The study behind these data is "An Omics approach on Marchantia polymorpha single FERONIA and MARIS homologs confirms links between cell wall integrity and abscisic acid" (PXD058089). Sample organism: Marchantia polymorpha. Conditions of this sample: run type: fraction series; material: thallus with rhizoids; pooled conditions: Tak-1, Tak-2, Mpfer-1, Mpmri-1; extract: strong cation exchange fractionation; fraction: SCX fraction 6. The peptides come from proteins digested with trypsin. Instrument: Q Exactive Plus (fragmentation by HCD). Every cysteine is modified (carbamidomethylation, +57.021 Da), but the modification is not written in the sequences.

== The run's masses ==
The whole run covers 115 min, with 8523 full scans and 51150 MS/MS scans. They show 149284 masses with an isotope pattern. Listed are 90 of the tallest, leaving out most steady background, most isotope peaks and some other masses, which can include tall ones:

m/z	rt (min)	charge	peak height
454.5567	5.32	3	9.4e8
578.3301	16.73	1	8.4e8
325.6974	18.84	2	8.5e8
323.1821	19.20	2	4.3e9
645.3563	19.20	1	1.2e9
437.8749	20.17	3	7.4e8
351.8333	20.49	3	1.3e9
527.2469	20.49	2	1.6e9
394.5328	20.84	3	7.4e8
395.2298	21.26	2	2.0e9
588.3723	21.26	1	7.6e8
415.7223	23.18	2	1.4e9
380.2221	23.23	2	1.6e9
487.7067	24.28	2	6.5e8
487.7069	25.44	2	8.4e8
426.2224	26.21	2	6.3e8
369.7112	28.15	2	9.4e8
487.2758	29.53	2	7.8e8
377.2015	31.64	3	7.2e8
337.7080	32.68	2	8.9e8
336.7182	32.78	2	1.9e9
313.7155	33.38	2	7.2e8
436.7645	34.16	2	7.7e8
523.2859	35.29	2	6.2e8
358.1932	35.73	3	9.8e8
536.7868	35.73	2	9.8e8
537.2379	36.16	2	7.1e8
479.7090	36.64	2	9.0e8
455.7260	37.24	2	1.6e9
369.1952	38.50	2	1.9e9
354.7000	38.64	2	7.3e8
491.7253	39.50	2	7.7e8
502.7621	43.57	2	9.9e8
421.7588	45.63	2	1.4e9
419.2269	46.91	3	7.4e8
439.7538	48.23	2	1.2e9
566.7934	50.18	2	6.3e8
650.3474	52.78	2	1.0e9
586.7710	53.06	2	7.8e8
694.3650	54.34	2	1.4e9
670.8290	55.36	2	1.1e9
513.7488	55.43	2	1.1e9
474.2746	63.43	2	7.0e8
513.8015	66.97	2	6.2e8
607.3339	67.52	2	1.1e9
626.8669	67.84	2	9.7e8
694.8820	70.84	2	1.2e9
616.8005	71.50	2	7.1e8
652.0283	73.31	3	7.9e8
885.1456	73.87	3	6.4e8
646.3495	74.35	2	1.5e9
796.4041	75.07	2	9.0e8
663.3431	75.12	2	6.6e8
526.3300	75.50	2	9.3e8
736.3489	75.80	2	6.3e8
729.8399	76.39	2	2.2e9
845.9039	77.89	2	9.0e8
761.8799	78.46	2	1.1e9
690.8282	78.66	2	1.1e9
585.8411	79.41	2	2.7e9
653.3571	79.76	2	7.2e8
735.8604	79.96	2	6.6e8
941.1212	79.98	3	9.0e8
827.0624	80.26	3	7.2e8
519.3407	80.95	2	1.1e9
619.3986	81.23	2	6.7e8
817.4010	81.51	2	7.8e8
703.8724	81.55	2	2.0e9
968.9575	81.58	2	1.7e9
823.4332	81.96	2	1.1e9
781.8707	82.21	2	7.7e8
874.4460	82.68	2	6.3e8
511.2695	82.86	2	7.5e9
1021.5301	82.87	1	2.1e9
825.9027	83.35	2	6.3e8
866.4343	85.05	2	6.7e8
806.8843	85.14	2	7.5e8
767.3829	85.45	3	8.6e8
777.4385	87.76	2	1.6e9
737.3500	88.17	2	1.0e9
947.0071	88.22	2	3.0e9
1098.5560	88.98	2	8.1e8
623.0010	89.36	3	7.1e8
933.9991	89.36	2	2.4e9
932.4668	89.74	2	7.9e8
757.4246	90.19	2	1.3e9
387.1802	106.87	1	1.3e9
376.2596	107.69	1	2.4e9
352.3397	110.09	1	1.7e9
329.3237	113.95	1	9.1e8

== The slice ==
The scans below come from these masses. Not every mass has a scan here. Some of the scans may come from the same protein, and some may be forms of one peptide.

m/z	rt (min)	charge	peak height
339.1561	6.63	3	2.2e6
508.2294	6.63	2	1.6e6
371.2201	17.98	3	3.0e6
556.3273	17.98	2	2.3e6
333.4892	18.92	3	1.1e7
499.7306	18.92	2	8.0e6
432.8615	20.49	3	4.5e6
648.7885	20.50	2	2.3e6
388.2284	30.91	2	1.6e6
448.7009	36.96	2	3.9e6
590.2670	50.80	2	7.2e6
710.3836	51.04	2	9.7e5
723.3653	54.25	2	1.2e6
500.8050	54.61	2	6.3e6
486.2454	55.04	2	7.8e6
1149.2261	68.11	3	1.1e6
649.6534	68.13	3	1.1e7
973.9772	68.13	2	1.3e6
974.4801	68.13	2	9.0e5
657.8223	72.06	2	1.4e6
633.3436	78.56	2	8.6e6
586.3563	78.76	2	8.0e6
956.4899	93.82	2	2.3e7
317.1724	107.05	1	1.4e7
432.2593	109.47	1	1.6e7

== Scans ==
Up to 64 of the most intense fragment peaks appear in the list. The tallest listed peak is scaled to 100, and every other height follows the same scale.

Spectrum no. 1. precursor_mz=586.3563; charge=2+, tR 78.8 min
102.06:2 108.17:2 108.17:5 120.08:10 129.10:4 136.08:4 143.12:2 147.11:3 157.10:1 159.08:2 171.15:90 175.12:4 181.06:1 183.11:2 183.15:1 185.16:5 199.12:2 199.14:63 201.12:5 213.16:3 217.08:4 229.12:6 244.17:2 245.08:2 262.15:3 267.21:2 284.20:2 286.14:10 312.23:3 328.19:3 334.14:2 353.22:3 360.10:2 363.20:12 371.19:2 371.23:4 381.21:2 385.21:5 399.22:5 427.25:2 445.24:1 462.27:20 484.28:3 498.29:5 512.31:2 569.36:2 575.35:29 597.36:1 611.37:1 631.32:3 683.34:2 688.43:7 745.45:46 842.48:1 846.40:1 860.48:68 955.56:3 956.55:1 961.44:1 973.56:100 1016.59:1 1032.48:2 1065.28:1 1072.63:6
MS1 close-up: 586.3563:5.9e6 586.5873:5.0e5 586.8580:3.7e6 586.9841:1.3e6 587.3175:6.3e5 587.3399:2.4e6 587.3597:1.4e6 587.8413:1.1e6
Peaks accounted for: a2 (171.15), y1 (175.12), int VT-H2O (183.11), int VI-CO (185.16), b2 (199.14), int VT (201.12), int VI (213.16), int ID (229.12), y2 (262.15), int GLL (284.20), int IDG (286.14), b3 (312.23), int VID (328.19), y3 (363.20), int VIDG (385.21), int IDGL (399.22), b4 (427.25), y4-NH3 (445.24), y4 (462.27), b5 (484.28), a6 (569.36), y5 (575.35), b6 (597.36), y6 (688.43), y7 (745.45), y8-H2O (842.48), y8 (860.48), y9-H2O (955.56), y9 (973.56), y10 (1072.63)
Proposed sequence: VVIDGLLVTSR 99%

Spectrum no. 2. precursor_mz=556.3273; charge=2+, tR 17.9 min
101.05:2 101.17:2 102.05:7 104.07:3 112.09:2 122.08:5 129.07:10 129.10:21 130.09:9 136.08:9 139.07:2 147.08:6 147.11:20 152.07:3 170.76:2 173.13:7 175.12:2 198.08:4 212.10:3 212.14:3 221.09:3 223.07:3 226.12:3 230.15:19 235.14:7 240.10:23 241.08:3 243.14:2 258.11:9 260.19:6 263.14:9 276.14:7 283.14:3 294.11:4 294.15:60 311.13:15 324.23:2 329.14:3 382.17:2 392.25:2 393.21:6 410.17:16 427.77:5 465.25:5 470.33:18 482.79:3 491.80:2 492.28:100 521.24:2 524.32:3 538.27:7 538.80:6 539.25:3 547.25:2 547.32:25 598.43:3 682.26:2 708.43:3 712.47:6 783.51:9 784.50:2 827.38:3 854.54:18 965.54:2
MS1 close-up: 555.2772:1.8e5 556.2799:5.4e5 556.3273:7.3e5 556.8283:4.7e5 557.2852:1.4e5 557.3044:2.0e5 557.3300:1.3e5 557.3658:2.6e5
Peaks accounted for: a1 (102.05), y1-H2O (129.10), y1-NH3 (130.09), y1 (147.11), b2-H2O (240.10), b2-NH3 (241.08), b2 (258.11), y2 (260.19), b3-H2O (311.13), int PLL (324.23), b3 (329.14), b4-H2O (382.17), y7^2+ (392.25), y8^2+ (427.77), y4 (470.33), y9^2+ (491.80), p-H2O^2+ (547.32), y5 (598.43), y6 (712.47), y7 (783.51), y8 (854.54), b9 (965.54)
Proposed sequence: EQAANKPLLK 99%

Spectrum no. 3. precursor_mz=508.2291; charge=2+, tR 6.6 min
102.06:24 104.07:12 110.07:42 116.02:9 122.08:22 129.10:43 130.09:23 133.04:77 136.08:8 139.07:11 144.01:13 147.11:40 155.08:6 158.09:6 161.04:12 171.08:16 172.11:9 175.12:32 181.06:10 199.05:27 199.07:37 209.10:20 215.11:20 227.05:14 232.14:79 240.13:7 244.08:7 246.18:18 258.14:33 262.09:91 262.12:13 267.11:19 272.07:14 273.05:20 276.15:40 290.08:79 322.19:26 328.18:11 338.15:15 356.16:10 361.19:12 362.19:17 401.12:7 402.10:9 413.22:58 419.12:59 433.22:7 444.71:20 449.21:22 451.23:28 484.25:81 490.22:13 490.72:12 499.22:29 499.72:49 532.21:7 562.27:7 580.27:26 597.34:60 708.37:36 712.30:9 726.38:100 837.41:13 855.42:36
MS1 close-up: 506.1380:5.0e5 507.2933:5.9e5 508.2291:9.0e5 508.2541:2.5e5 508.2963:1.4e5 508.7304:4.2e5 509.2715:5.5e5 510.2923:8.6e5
Peaks accounted for: imm. E (102.06), imm. H (110.07), y1-H2O (129.10), y1-NH3 (130.09), a1 (133.04), y1 (147.11), int AH (209.10), y2-H2O (258.14), a2 (262.09), int HE (267.11), b2-H2O (272.07), y2 (276.15), b2 (290.08), int IAH (322.19), int AHE (338.15), b3-H2O (401.12), y3 (413.22), b3 (419.12), int EIAH (451.23), y4 (484.25), p-H2O^2+ (499.22), p-NH3^2+ (499.72), b4 (532.21), y5 (597.34), y6-H2O (708.37), y6 (726.38), y7-H2O (837.41), y7 (855.42)
Proposed sequence: CEEIAHEK 99%

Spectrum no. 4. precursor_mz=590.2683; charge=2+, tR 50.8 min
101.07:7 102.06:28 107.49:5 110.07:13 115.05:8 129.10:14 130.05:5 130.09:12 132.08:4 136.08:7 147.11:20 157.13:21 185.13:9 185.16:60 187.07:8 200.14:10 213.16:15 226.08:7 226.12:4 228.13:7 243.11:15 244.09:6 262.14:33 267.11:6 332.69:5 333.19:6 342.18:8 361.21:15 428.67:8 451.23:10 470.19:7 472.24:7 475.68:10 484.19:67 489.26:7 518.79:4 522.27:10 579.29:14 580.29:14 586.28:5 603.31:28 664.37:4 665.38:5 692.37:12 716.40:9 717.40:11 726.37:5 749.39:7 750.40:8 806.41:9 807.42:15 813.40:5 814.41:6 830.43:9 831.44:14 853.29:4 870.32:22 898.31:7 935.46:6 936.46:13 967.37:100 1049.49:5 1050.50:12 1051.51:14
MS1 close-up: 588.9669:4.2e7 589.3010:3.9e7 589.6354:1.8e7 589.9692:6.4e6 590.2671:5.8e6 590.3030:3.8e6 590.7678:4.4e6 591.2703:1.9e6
Peaks accounted for: imm. Q (101.07), a1 (102.06), y1-H2O (129.10), y1-NH3 (130.09), y1 (147.11), y2-H2O (200.14), y6 (692.37), y7 (806.41), y8 (935.46), y9 (1050.50), y9 M+1 (1051.51)
Proposed sequence: EDENAKM[+15.9949]QAK 85%; alternatively something else 15%
Probably mixed in: ALEHAGLGGENLNQVDK, charge 3, m/z 588.97; its peaks: b2 (185.13), y2 (262.14), y3 (361.21), b4 (451.23), y4 (489.26), b5 (522.27), b6 (579.29), y5 (603.31), b8 (749.39), y7 (830.43)

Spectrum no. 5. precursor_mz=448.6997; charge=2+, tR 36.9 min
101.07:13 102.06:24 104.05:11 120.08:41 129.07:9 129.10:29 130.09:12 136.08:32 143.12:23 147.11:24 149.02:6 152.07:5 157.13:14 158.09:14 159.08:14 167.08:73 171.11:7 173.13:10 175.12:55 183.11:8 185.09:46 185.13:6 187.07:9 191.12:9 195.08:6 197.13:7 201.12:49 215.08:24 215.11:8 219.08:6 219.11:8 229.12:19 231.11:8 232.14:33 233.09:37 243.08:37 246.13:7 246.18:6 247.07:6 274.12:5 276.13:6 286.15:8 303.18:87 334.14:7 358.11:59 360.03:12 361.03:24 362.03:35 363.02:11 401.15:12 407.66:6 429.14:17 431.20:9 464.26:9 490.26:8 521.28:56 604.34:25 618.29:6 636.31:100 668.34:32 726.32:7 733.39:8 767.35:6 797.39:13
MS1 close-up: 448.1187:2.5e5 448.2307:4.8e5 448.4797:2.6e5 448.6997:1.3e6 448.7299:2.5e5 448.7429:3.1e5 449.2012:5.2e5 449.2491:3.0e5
Peaks accounted for: int AG-CO (101.07), a1 (102.06), imm. M (104.05), imm. F (120.08), int AG (129.07), y1-NH3 (158.09), int DA-CO (159.08), y1 (175.12), int DA (187.07), int AF-CO (191.12), y2-NH3 (215.11), int MD-CO (219.08), int AF (219.11), y2 (232.14), a2 (233.09), b2-H2O (243.08), int MD (247.07), int FAG (276.13), y3-NH3 (286.15), y3 (303.18), int DAF (334.14), b3-H2O (358.11), b4-H2O (429.14), y5 (521.28), y6-H2O (618.29), y6 (636.31), y7 (767.35)
Proposed sequence: EMDAFAGR 99%

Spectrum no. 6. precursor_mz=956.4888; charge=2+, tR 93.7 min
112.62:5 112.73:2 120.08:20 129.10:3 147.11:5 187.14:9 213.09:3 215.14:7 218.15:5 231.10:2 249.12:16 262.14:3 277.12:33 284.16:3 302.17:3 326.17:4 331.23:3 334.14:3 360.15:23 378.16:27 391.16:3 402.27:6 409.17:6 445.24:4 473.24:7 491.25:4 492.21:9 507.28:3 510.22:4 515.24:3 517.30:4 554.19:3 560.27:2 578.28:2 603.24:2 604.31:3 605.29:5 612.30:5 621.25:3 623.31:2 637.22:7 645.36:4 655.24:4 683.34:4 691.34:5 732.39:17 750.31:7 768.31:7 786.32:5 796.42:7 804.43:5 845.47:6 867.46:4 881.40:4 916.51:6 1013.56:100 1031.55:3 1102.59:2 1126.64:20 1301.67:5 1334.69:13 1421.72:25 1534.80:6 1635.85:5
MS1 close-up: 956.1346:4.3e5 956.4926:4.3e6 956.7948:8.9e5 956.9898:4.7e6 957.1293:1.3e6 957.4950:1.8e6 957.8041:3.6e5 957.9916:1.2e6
Peaks accounted for: no ion series assigned
Proposed sequence: unknown

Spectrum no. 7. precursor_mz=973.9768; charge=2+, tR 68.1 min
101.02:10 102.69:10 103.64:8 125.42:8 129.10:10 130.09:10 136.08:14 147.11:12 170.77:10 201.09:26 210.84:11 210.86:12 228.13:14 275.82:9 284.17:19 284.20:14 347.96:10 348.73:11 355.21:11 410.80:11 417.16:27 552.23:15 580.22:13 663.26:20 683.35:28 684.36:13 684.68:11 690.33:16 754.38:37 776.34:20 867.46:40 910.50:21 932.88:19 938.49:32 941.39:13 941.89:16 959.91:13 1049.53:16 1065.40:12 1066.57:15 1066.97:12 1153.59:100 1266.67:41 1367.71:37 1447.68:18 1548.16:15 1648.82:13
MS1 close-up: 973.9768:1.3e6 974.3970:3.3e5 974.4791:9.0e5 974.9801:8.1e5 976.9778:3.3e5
Peaks accounted for: y1-H2O (129.10), y1-NH3 (130.09), imm. Y (136.08), y1 (147.11), b2 (201.09), y2 (284.17), y3 (355.21), b4 (417.16), a5 (552.23), b5 (580.22), b6-H2O (663.26), y6 (683.35), y13^2+ (684.36), y7 (754.38), b7-H2O (776.34), y8 (867.46), y9 (938.49), y10-NH3 (1049.53), y10 (1066.57), y11 (1153.59), y12 (1266.67), y13 (1367.71)
Proposed sequence: AETDYTISQALAAQEAHK 99%

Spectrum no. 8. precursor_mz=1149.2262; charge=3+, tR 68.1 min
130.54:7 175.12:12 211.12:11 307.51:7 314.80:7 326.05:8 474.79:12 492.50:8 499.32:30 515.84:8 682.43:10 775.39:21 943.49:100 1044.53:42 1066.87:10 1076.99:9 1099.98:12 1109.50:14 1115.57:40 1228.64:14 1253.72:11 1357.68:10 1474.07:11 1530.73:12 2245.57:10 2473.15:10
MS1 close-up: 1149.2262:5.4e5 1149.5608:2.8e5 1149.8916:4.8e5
Peaks accounted for: y1 (175.12), b5 (499.32), y7 (775.39), y9 (943.49), y10 (1044.53), y11 (1115.57), y12 (1228.64), y13 (1357.68)
Proposed sequence: KAVSLPEGNM[+15.9949]QNEGGTSAQTAELATPAPTSVTDR selected as M+1 45%; alternatively something else 55%

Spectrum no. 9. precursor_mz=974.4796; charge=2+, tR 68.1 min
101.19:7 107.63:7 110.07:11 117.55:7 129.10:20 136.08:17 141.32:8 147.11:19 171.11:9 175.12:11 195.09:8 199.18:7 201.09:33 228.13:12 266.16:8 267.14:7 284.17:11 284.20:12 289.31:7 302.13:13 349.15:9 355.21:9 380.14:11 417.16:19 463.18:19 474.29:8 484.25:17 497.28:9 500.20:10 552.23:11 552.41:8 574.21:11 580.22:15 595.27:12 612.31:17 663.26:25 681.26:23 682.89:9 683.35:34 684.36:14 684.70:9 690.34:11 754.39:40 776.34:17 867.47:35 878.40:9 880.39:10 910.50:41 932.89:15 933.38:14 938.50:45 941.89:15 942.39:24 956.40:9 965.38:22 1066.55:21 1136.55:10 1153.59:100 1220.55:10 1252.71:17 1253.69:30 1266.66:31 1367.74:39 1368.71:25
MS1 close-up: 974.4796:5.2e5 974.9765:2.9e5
Peaks accounted for: imm. H (110.07), y1-H2O (129.10), imm. Y (136.08), y1 (147.11), b2 (201.09), y2-H2O (266.16), y2 (284.17), b3 (302.13), y3 (355.21), int TDY (380.14), b4 (417.16), y4 (484.25), a5 (552.23), b5 (580.22), y5-NH3 (595.27), y5 (612.31), b6-H2O (663.26), b6 (681.26), y6 (683.35), y13^2+ (684.36), y7 (754.39), b7-H2O (776.34), y8 (867.47), y9 (938.50), y10 (1066.55), y11-NH3 (1136.55), y11 (1153.59), y12 (1266.66), y13 (1367.74)
Proposed sequence: AETDYTISQALAAQEAHK selected as M+1 99%

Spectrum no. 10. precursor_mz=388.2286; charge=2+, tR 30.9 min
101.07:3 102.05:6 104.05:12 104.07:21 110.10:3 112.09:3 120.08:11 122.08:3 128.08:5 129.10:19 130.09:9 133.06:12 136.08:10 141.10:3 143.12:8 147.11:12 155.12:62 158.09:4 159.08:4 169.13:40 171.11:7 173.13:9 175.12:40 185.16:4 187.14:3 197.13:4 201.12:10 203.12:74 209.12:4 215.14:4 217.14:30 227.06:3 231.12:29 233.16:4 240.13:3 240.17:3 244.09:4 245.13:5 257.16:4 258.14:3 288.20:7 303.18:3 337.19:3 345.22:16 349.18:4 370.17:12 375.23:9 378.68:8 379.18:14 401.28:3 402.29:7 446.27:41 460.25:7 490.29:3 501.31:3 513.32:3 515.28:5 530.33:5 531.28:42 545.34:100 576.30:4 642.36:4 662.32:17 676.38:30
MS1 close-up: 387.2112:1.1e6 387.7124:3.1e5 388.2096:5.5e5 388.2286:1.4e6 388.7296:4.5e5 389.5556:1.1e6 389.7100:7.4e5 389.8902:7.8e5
Peaks accounted for: imm. M (104.05), imm. R-NH3 (112.09), int VA-CO (143.12), y1-NH3 (158.09), int VA (171.11), int TV-CO (173.13), y1 (175.12), int TV (201.12), a2 (203.12), b2 (231.12), y2-NH3 (257.16), y3 (375.23), y4 (446.27), y5 (545.34), y6 (676.38)
Proposed sequence: VMVATVR 99%

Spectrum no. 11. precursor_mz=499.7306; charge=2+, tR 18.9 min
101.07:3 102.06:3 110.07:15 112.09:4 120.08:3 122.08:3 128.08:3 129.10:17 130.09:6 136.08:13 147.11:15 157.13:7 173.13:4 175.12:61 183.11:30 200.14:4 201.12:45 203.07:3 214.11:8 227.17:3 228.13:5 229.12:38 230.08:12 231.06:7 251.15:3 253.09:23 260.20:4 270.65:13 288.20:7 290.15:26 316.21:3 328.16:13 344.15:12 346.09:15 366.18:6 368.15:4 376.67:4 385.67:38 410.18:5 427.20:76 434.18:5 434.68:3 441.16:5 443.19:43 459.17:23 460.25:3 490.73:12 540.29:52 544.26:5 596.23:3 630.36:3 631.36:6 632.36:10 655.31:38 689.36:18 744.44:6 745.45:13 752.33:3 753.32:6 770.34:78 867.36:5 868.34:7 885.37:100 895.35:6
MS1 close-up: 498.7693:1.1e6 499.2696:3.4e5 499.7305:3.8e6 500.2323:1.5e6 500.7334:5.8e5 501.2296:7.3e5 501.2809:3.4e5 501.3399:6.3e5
Peaks accounted for: imm. H (110.07), imm. R-NH3 (112.09), y1 (175.12), a2 (201.12), int DD-CO (203.07), b2 (229.12), int DD (231.06), int IH (251.15), int HD (253.09), y4^2+ (270.65), y2 (290.15), y5^2+ (328.16), b3 (344.15), int DDD (346.09), int DIH (366.18), y6-H2O^2+ (376.67), y6^2+ (385.67), y3-NH3 (410.18), y3 (427.20), y7-H2O^2+ (434.18), y7-NH3^2+ (434.68), b4-H2O (441.16), y7^2+ (443.19), b4 (459.17), p-H2O^2+ (490.73), y4 (540.29), y5 (655.31), y6-H2O (752.33), y6-NH3 (753.32), y6 (770.34), y7-H2O (867.36), y7-NH3 (868.34), y7 (885.37)
Proposed sequence: LDDDIHDR 99%

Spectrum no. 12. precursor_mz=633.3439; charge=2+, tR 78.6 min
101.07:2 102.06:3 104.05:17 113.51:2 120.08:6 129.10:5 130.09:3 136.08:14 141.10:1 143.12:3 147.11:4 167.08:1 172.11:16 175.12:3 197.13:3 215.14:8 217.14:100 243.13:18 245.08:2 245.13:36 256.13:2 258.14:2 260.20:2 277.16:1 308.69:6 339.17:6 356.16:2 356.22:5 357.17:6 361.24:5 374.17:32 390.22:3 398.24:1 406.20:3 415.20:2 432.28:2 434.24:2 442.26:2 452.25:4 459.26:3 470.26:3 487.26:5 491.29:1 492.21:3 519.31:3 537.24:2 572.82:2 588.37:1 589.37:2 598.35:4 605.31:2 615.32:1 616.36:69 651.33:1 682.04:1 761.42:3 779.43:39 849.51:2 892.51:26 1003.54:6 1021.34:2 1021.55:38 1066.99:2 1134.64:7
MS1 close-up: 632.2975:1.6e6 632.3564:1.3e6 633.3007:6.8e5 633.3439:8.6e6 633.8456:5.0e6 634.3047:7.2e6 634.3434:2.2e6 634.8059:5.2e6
Peaks accounted for: imm. E (102.06), imm. M (104.05), y1-H2O (129.10), y1-NH3 (130.09), imm. Y (136.08), y1 (147.11), int TL-H2O (197.13), int TL (215.14), a2 (217.14), int LE (243.13), b2 (245.13), int PSA (256.13), y2 (260.20), int LY (277.16), y6^2+ (308.69), b3-H2O (356.16), int LEL (356.22), int PSAT (357.17), y3 (361.24), b3 (374.17), y7^2+ (390.22), int ELY (406.20), y4 (432.28), a4 (459.26), int PSATL (470.26), b4 (487.26), y5 (519.31), y6-H2O (598.35), y6 (616.36), y7-H2O (761.42), y7 (779.43), y8 (892.51), y9-H2O (1003.54), y9 (1021.55), y10 (1134.64)
Proposed sequence: MLELYPSATLK 99%

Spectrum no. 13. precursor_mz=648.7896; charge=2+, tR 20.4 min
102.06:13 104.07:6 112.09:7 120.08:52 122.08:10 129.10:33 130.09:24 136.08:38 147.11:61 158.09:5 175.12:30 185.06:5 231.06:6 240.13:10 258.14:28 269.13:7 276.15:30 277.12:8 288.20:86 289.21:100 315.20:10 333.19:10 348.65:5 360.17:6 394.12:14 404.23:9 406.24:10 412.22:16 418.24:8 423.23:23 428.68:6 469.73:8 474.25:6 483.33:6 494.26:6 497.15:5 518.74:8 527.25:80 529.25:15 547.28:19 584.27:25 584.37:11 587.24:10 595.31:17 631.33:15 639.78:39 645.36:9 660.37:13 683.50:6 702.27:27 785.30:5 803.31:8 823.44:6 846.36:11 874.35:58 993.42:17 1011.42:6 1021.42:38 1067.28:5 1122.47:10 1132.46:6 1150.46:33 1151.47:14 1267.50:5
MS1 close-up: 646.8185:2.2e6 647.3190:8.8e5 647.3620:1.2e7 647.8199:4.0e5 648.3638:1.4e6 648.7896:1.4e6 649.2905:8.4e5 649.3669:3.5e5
Peaks accounted for: a1 (102.06), imm. R-NH3 (112.09), imm. F (120.08), y1-H2O (129.10), y1-NH3 (130.09), y1 (147.11), int DD (231.06), y2-H2O (258.14), b2-NH3 (269.13), y2 (276.15), int FE (277.12), y3 (423.23), b8-H2O^2+ (428.68), y4 (494.26), y10^2+ (584.27), b5 (587.24), y5 (595.31), p-H2O^2+ (639.78), b6 (702.27), b7-H2O (785.30), b7 (803.31), a8 (846.36), b8 (874.35), y9-H2O (993.42), y9 (1011.42), b9 (1021.42), a10 (1122.47), b10 (1150.46)
Proposed sequence: ERGEDDTAFEK 99%

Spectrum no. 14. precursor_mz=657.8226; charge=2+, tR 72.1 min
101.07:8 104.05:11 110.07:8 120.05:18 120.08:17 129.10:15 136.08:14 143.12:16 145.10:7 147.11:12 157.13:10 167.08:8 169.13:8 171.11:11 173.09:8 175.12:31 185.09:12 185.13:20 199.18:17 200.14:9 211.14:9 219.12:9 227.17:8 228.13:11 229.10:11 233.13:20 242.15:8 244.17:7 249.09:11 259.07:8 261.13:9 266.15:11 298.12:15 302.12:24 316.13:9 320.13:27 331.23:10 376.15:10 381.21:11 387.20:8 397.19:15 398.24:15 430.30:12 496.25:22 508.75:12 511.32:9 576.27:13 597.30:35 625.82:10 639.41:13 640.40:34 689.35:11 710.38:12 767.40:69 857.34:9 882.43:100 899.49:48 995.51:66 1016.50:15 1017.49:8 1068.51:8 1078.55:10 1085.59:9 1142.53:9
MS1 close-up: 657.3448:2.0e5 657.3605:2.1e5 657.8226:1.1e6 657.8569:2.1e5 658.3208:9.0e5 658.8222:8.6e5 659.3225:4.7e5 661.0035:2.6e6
Peaks accounted for: imm. M (104.05), imm. F (120.08), int GL-CO (143.12), a2 (145.10), int GL (171.11), b2 (173.09), y1 (175.12), int M[+15.9949]L-CO (233.13), int TM[+15.9949] (249.09), int M[+15.9949]L (261.13), b3-H2O (302.12), b3 (320.13), int M[+15.9949]LD (376.15), y4 (496.25), y5 (597.30), p-CH4SO^2+ (625.82), y6 (710.38), y7 (767.40), y8 (882.43), y9 (995.51), y10-CH4SO (1078.55)
Proposed sequence: ATM[+15.9949]LDGLTSFSR 99%
Probably mixed in: MPSVPIIGSGNNK, charge 2, m/z 657.35; its peaks: y1 (147.11), b2 (229.10), b3 (316.13), y6 (576.27), y7 (689.35), y9 (899.49), y11 (1085.59)

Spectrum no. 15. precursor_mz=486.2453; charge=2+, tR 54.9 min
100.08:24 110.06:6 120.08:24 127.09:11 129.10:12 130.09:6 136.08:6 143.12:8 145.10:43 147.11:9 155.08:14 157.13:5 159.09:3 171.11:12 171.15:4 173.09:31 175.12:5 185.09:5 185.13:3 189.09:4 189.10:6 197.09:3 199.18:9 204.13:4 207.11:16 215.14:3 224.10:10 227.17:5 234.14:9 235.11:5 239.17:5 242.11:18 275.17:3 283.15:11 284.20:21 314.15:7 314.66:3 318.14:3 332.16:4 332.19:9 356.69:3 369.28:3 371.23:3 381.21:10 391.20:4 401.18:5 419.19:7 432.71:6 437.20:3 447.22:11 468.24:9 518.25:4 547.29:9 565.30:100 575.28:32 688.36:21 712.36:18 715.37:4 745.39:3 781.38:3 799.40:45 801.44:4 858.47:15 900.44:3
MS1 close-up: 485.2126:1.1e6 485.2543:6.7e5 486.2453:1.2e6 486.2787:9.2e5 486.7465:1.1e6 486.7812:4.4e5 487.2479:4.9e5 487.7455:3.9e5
Peaks accounted for: imm. F (120.08), y1-H2O (129.10), y1-NH3 (130.09), a2 (145.10), y1 (147.11), b2-H2O (155.08), b2 (173.09), int PS (185.09), int TS (189.09), int SF-CO (207.11), y2 (234.14), int SF (235.11), b3-H2O (242.11), y5^2+ (283.15), int SFP-H2O (314.15), int SFP (332.16), y6^2+ (356.69), y3 (381.21), y7-H2O^2+ (391.20), int SFPS (419.19), y4 (468.24), y5-H2O (547.29), y5 (565.30), y6 (712.36), y7-H2O (781.38), y7 (799.40), y8 (900.44)
Proposed sequence: ATSFPSFSK 99%

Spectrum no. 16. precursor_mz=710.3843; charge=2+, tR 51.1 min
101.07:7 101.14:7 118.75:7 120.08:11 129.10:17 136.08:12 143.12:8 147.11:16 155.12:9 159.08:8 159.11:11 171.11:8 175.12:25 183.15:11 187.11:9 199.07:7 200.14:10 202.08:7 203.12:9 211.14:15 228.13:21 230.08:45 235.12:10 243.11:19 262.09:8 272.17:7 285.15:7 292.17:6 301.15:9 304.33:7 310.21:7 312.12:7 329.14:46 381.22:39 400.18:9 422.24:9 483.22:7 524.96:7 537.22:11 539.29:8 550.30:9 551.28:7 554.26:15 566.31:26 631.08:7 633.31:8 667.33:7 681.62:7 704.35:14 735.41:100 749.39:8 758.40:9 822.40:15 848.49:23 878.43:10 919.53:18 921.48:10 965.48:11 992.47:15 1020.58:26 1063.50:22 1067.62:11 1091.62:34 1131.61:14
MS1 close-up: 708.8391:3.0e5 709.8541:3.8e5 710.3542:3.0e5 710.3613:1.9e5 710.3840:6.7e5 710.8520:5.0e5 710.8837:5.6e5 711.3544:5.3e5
Peaks accounted for: y1-H2O (129.10), int VA-CO (143.12), y1 (147.11), int SA (159.08), int VS-CO (159.11), int VA (171.11), int LP-CO (183.15), int VS (187.11), a2 (202.08), int LP (211.14), b2 (230.08), int PH (235.12), a3 (301.15), int LPV (310.21), b3-NH3 (312.12), b3 (329.14), y3 (381.22), b4 (400.18), b5-H2O (483.22), y5 (539.29), b6-H2O (554.26), b7-H2O (667.33), y7 (735.41), y8 (848.49), y9 (919.53), y10 (1020.58), y11 (1091.62)
Proposed sequence: NDVATALPVSAPHK 99%

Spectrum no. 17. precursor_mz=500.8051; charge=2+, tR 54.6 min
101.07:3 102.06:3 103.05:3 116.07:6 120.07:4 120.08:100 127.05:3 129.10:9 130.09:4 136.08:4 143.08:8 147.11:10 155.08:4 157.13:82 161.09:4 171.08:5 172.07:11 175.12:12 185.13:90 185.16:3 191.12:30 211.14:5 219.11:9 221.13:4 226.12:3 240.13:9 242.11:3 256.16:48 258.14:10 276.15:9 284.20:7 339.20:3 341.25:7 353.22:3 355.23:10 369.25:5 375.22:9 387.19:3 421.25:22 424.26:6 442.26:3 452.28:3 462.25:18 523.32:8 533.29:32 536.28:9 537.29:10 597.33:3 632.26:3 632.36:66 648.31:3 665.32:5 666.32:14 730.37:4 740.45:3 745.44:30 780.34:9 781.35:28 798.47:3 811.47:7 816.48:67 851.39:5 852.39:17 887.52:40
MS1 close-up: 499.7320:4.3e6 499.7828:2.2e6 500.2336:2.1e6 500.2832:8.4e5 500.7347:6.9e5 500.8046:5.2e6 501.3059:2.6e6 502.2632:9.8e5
Peaks accounted for: imm. E (102.06), y1-H2O (129.10), y1-NH3 (130.09), int AA (143.08), y1 (147.11), a2 (157.13), b2 (185.13), b3 (256.16), y2-H2O (258.14), y2 (276.15), int AIV (284.20), a4 (341.25), int AAIV (355.23), b4 (369.25), y3 (375.22), int ASVE (387.19), y4 (462.25), y5 (533.29), y6 (632.36), y7 (745.44), y8-H2O (798.47), y8 (816.48), y9 (887.52)
Proposed sequence: IAAIVASVEK 99%

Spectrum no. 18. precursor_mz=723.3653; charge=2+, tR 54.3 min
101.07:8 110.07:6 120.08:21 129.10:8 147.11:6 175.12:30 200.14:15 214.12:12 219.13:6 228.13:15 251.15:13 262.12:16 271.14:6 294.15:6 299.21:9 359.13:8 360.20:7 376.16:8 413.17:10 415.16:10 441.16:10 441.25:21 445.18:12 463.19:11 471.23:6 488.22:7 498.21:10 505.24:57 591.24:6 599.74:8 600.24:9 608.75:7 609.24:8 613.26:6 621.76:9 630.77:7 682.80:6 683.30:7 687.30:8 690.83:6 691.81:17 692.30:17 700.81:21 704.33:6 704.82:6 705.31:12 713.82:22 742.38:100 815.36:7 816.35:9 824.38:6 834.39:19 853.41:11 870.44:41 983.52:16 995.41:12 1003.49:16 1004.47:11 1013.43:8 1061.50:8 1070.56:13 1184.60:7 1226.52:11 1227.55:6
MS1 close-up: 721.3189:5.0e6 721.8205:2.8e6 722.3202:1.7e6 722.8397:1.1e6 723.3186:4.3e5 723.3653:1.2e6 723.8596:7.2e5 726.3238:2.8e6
Peaks accounted for: imm. Q (101.07), imm. F (120.08), y1 (175.12), int GGL (228.13), b2 (262.12), b3-NH3 (359.13), b3 (376.16), b4-H2O (445.18), b4 (463.19), b6-NH3 (687.30), b6 (704.33), y8 (742.38), y9-NH3 (853.41), y9 (870.44), y10 (983.52), y11 (1070.56), y12 (1184.60)
Proposed sequence: FNNSIQPGGLAGDR 90%

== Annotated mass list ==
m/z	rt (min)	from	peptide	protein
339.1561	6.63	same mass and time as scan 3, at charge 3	CEEIAHEK	Protein ROOT HAIR DEFECTIVE 3 homolog (A0AAF6AQ49)
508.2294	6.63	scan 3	CEEIAHEK	Protein ROOT HAIR DEFECTIVE 3 homolog (A0AAF6AQ49)
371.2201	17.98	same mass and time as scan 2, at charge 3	EQAANKPLLK	Protein ROOT HAIR DEFECTIVE 3 homolog (A0AAF6AQ49)
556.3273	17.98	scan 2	EQAANKPLLK	Protein ROOT HAIR DEFECTIVE 3 homolog (A0AAF6AQ49)
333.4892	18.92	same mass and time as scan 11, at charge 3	LDDDIHDR	Protein ROOT HAIR DEFECTIVE 3 homolog (A0AAF6AQ49)
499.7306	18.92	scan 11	LDDDIHDR	Protein ROOT HAIR DEFECTIVE 3 homolog (A0AAF6AQ49)
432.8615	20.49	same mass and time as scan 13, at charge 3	ERGEDDTAFEK	Protein ROOT HAIR DEFECTIVE 3 homolog (A0AAF6AQ49)
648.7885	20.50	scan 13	ERGEDDTAFEK	Protein ROOT HAIR DEFECTIVE 3 homolog (A0AAF6AQ49)
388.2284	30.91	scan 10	VMVATVR	Protein ROOT HAIR DEFECTIVE 3 homolog (A0AAF6AQ49)
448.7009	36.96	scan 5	EMDAFAGR	Protein ROOT HAIR DEFECTIVE 3 homolog (A0AAF6AQ49)
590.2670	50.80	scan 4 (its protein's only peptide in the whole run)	EDENAKM[+15.9949]QAK	FYR N-terminal domain-containing protein (A0A176VZC9) (rests on one peptide)
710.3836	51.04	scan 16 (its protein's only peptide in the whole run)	NDVATALPVSAPHK	Nuclear speckle splicing regulatory protein 1 N-terminal domain-containing protein (A0A176VWW6) (rests on one peptide)
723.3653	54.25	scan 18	FNNSIQPGGLAGDR	Protein ROOT HAIR DEFECTIVE 3 homolog (A0AAF6AQ49)
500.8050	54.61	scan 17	IAAIVASVEK	Protein ROOT HAIR DEFECTIVE 3 homolog (A0AAF6AQ49)
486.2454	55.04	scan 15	ATSFPSFSK	DJ-1/PfpI domain-containing protein (A0A176WE96)
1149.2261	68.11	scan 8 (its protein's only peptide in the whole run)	KAVSLPEGNM[+15.9949]QNEGGTSAQTAELATPAPTSVTDR selected as M+1 (only a guess)	Nuclear speckle splicing regulatory protein 1 N-terminal domain-containing protein (A0A176VWW6), if the peptide is right (rests on one peptide)
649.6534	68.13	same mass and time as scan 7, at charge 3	AETDYTISQALAAQEAHK	Protein ROOT HAIR DEFECTIVE 3 homolog (A0AAF6AQ49)
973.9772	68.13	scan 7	AETDYTISQALAAQEAHK	Protein ROOT HAIR DEFECTIVE 3 homolog (A0AAF6AQ49)
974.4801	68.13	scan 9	AETDYTISQALAAQEAHK selected as M+1	Protein ROOT HAIR DEFECTIVE 3 homolog (A0AAF6AQ49)
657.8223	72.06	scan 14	ATM[+15.9949]LDGLTSFSR	Protein ROOT HAIR DEFECTIVE 3 homolog (A0AAF6AQ49)
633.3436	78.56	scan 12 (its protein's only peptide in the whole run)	MLELYPSATLK	AB hydrolase-1 domain-containing protein (A0A176WS10) (rests on one peptide)
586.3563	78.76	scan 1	VVIDGLLVTSR	DJ-1/PfpI domain-containing protein (A0A176WE96)
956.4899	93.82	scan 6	unknown	-
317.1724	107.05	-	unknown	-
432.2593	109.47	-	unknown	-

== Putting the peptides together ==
- Scans 1 and 15: 2 peptides of DJ-1/PfpI domain-containing protein (AXG93_2121s1300, A0A176WE96). These scans cover residues 427-435 and 447-457 of its 500 residues.
- Scans 2, 3, 5, 7, 9, 10, 11, 13, 14, 17 and 18: 10 peptides of Protein ROOT HAIR DEFECTIVE 3 homolog (Mp_1g14480, A0AAF6AQ49). These scans cover residues 90-97, 128-138, 163-172, 262-275, 308-322, 479-488, 543-554, 620-627 and 693-710 of its 858 residues.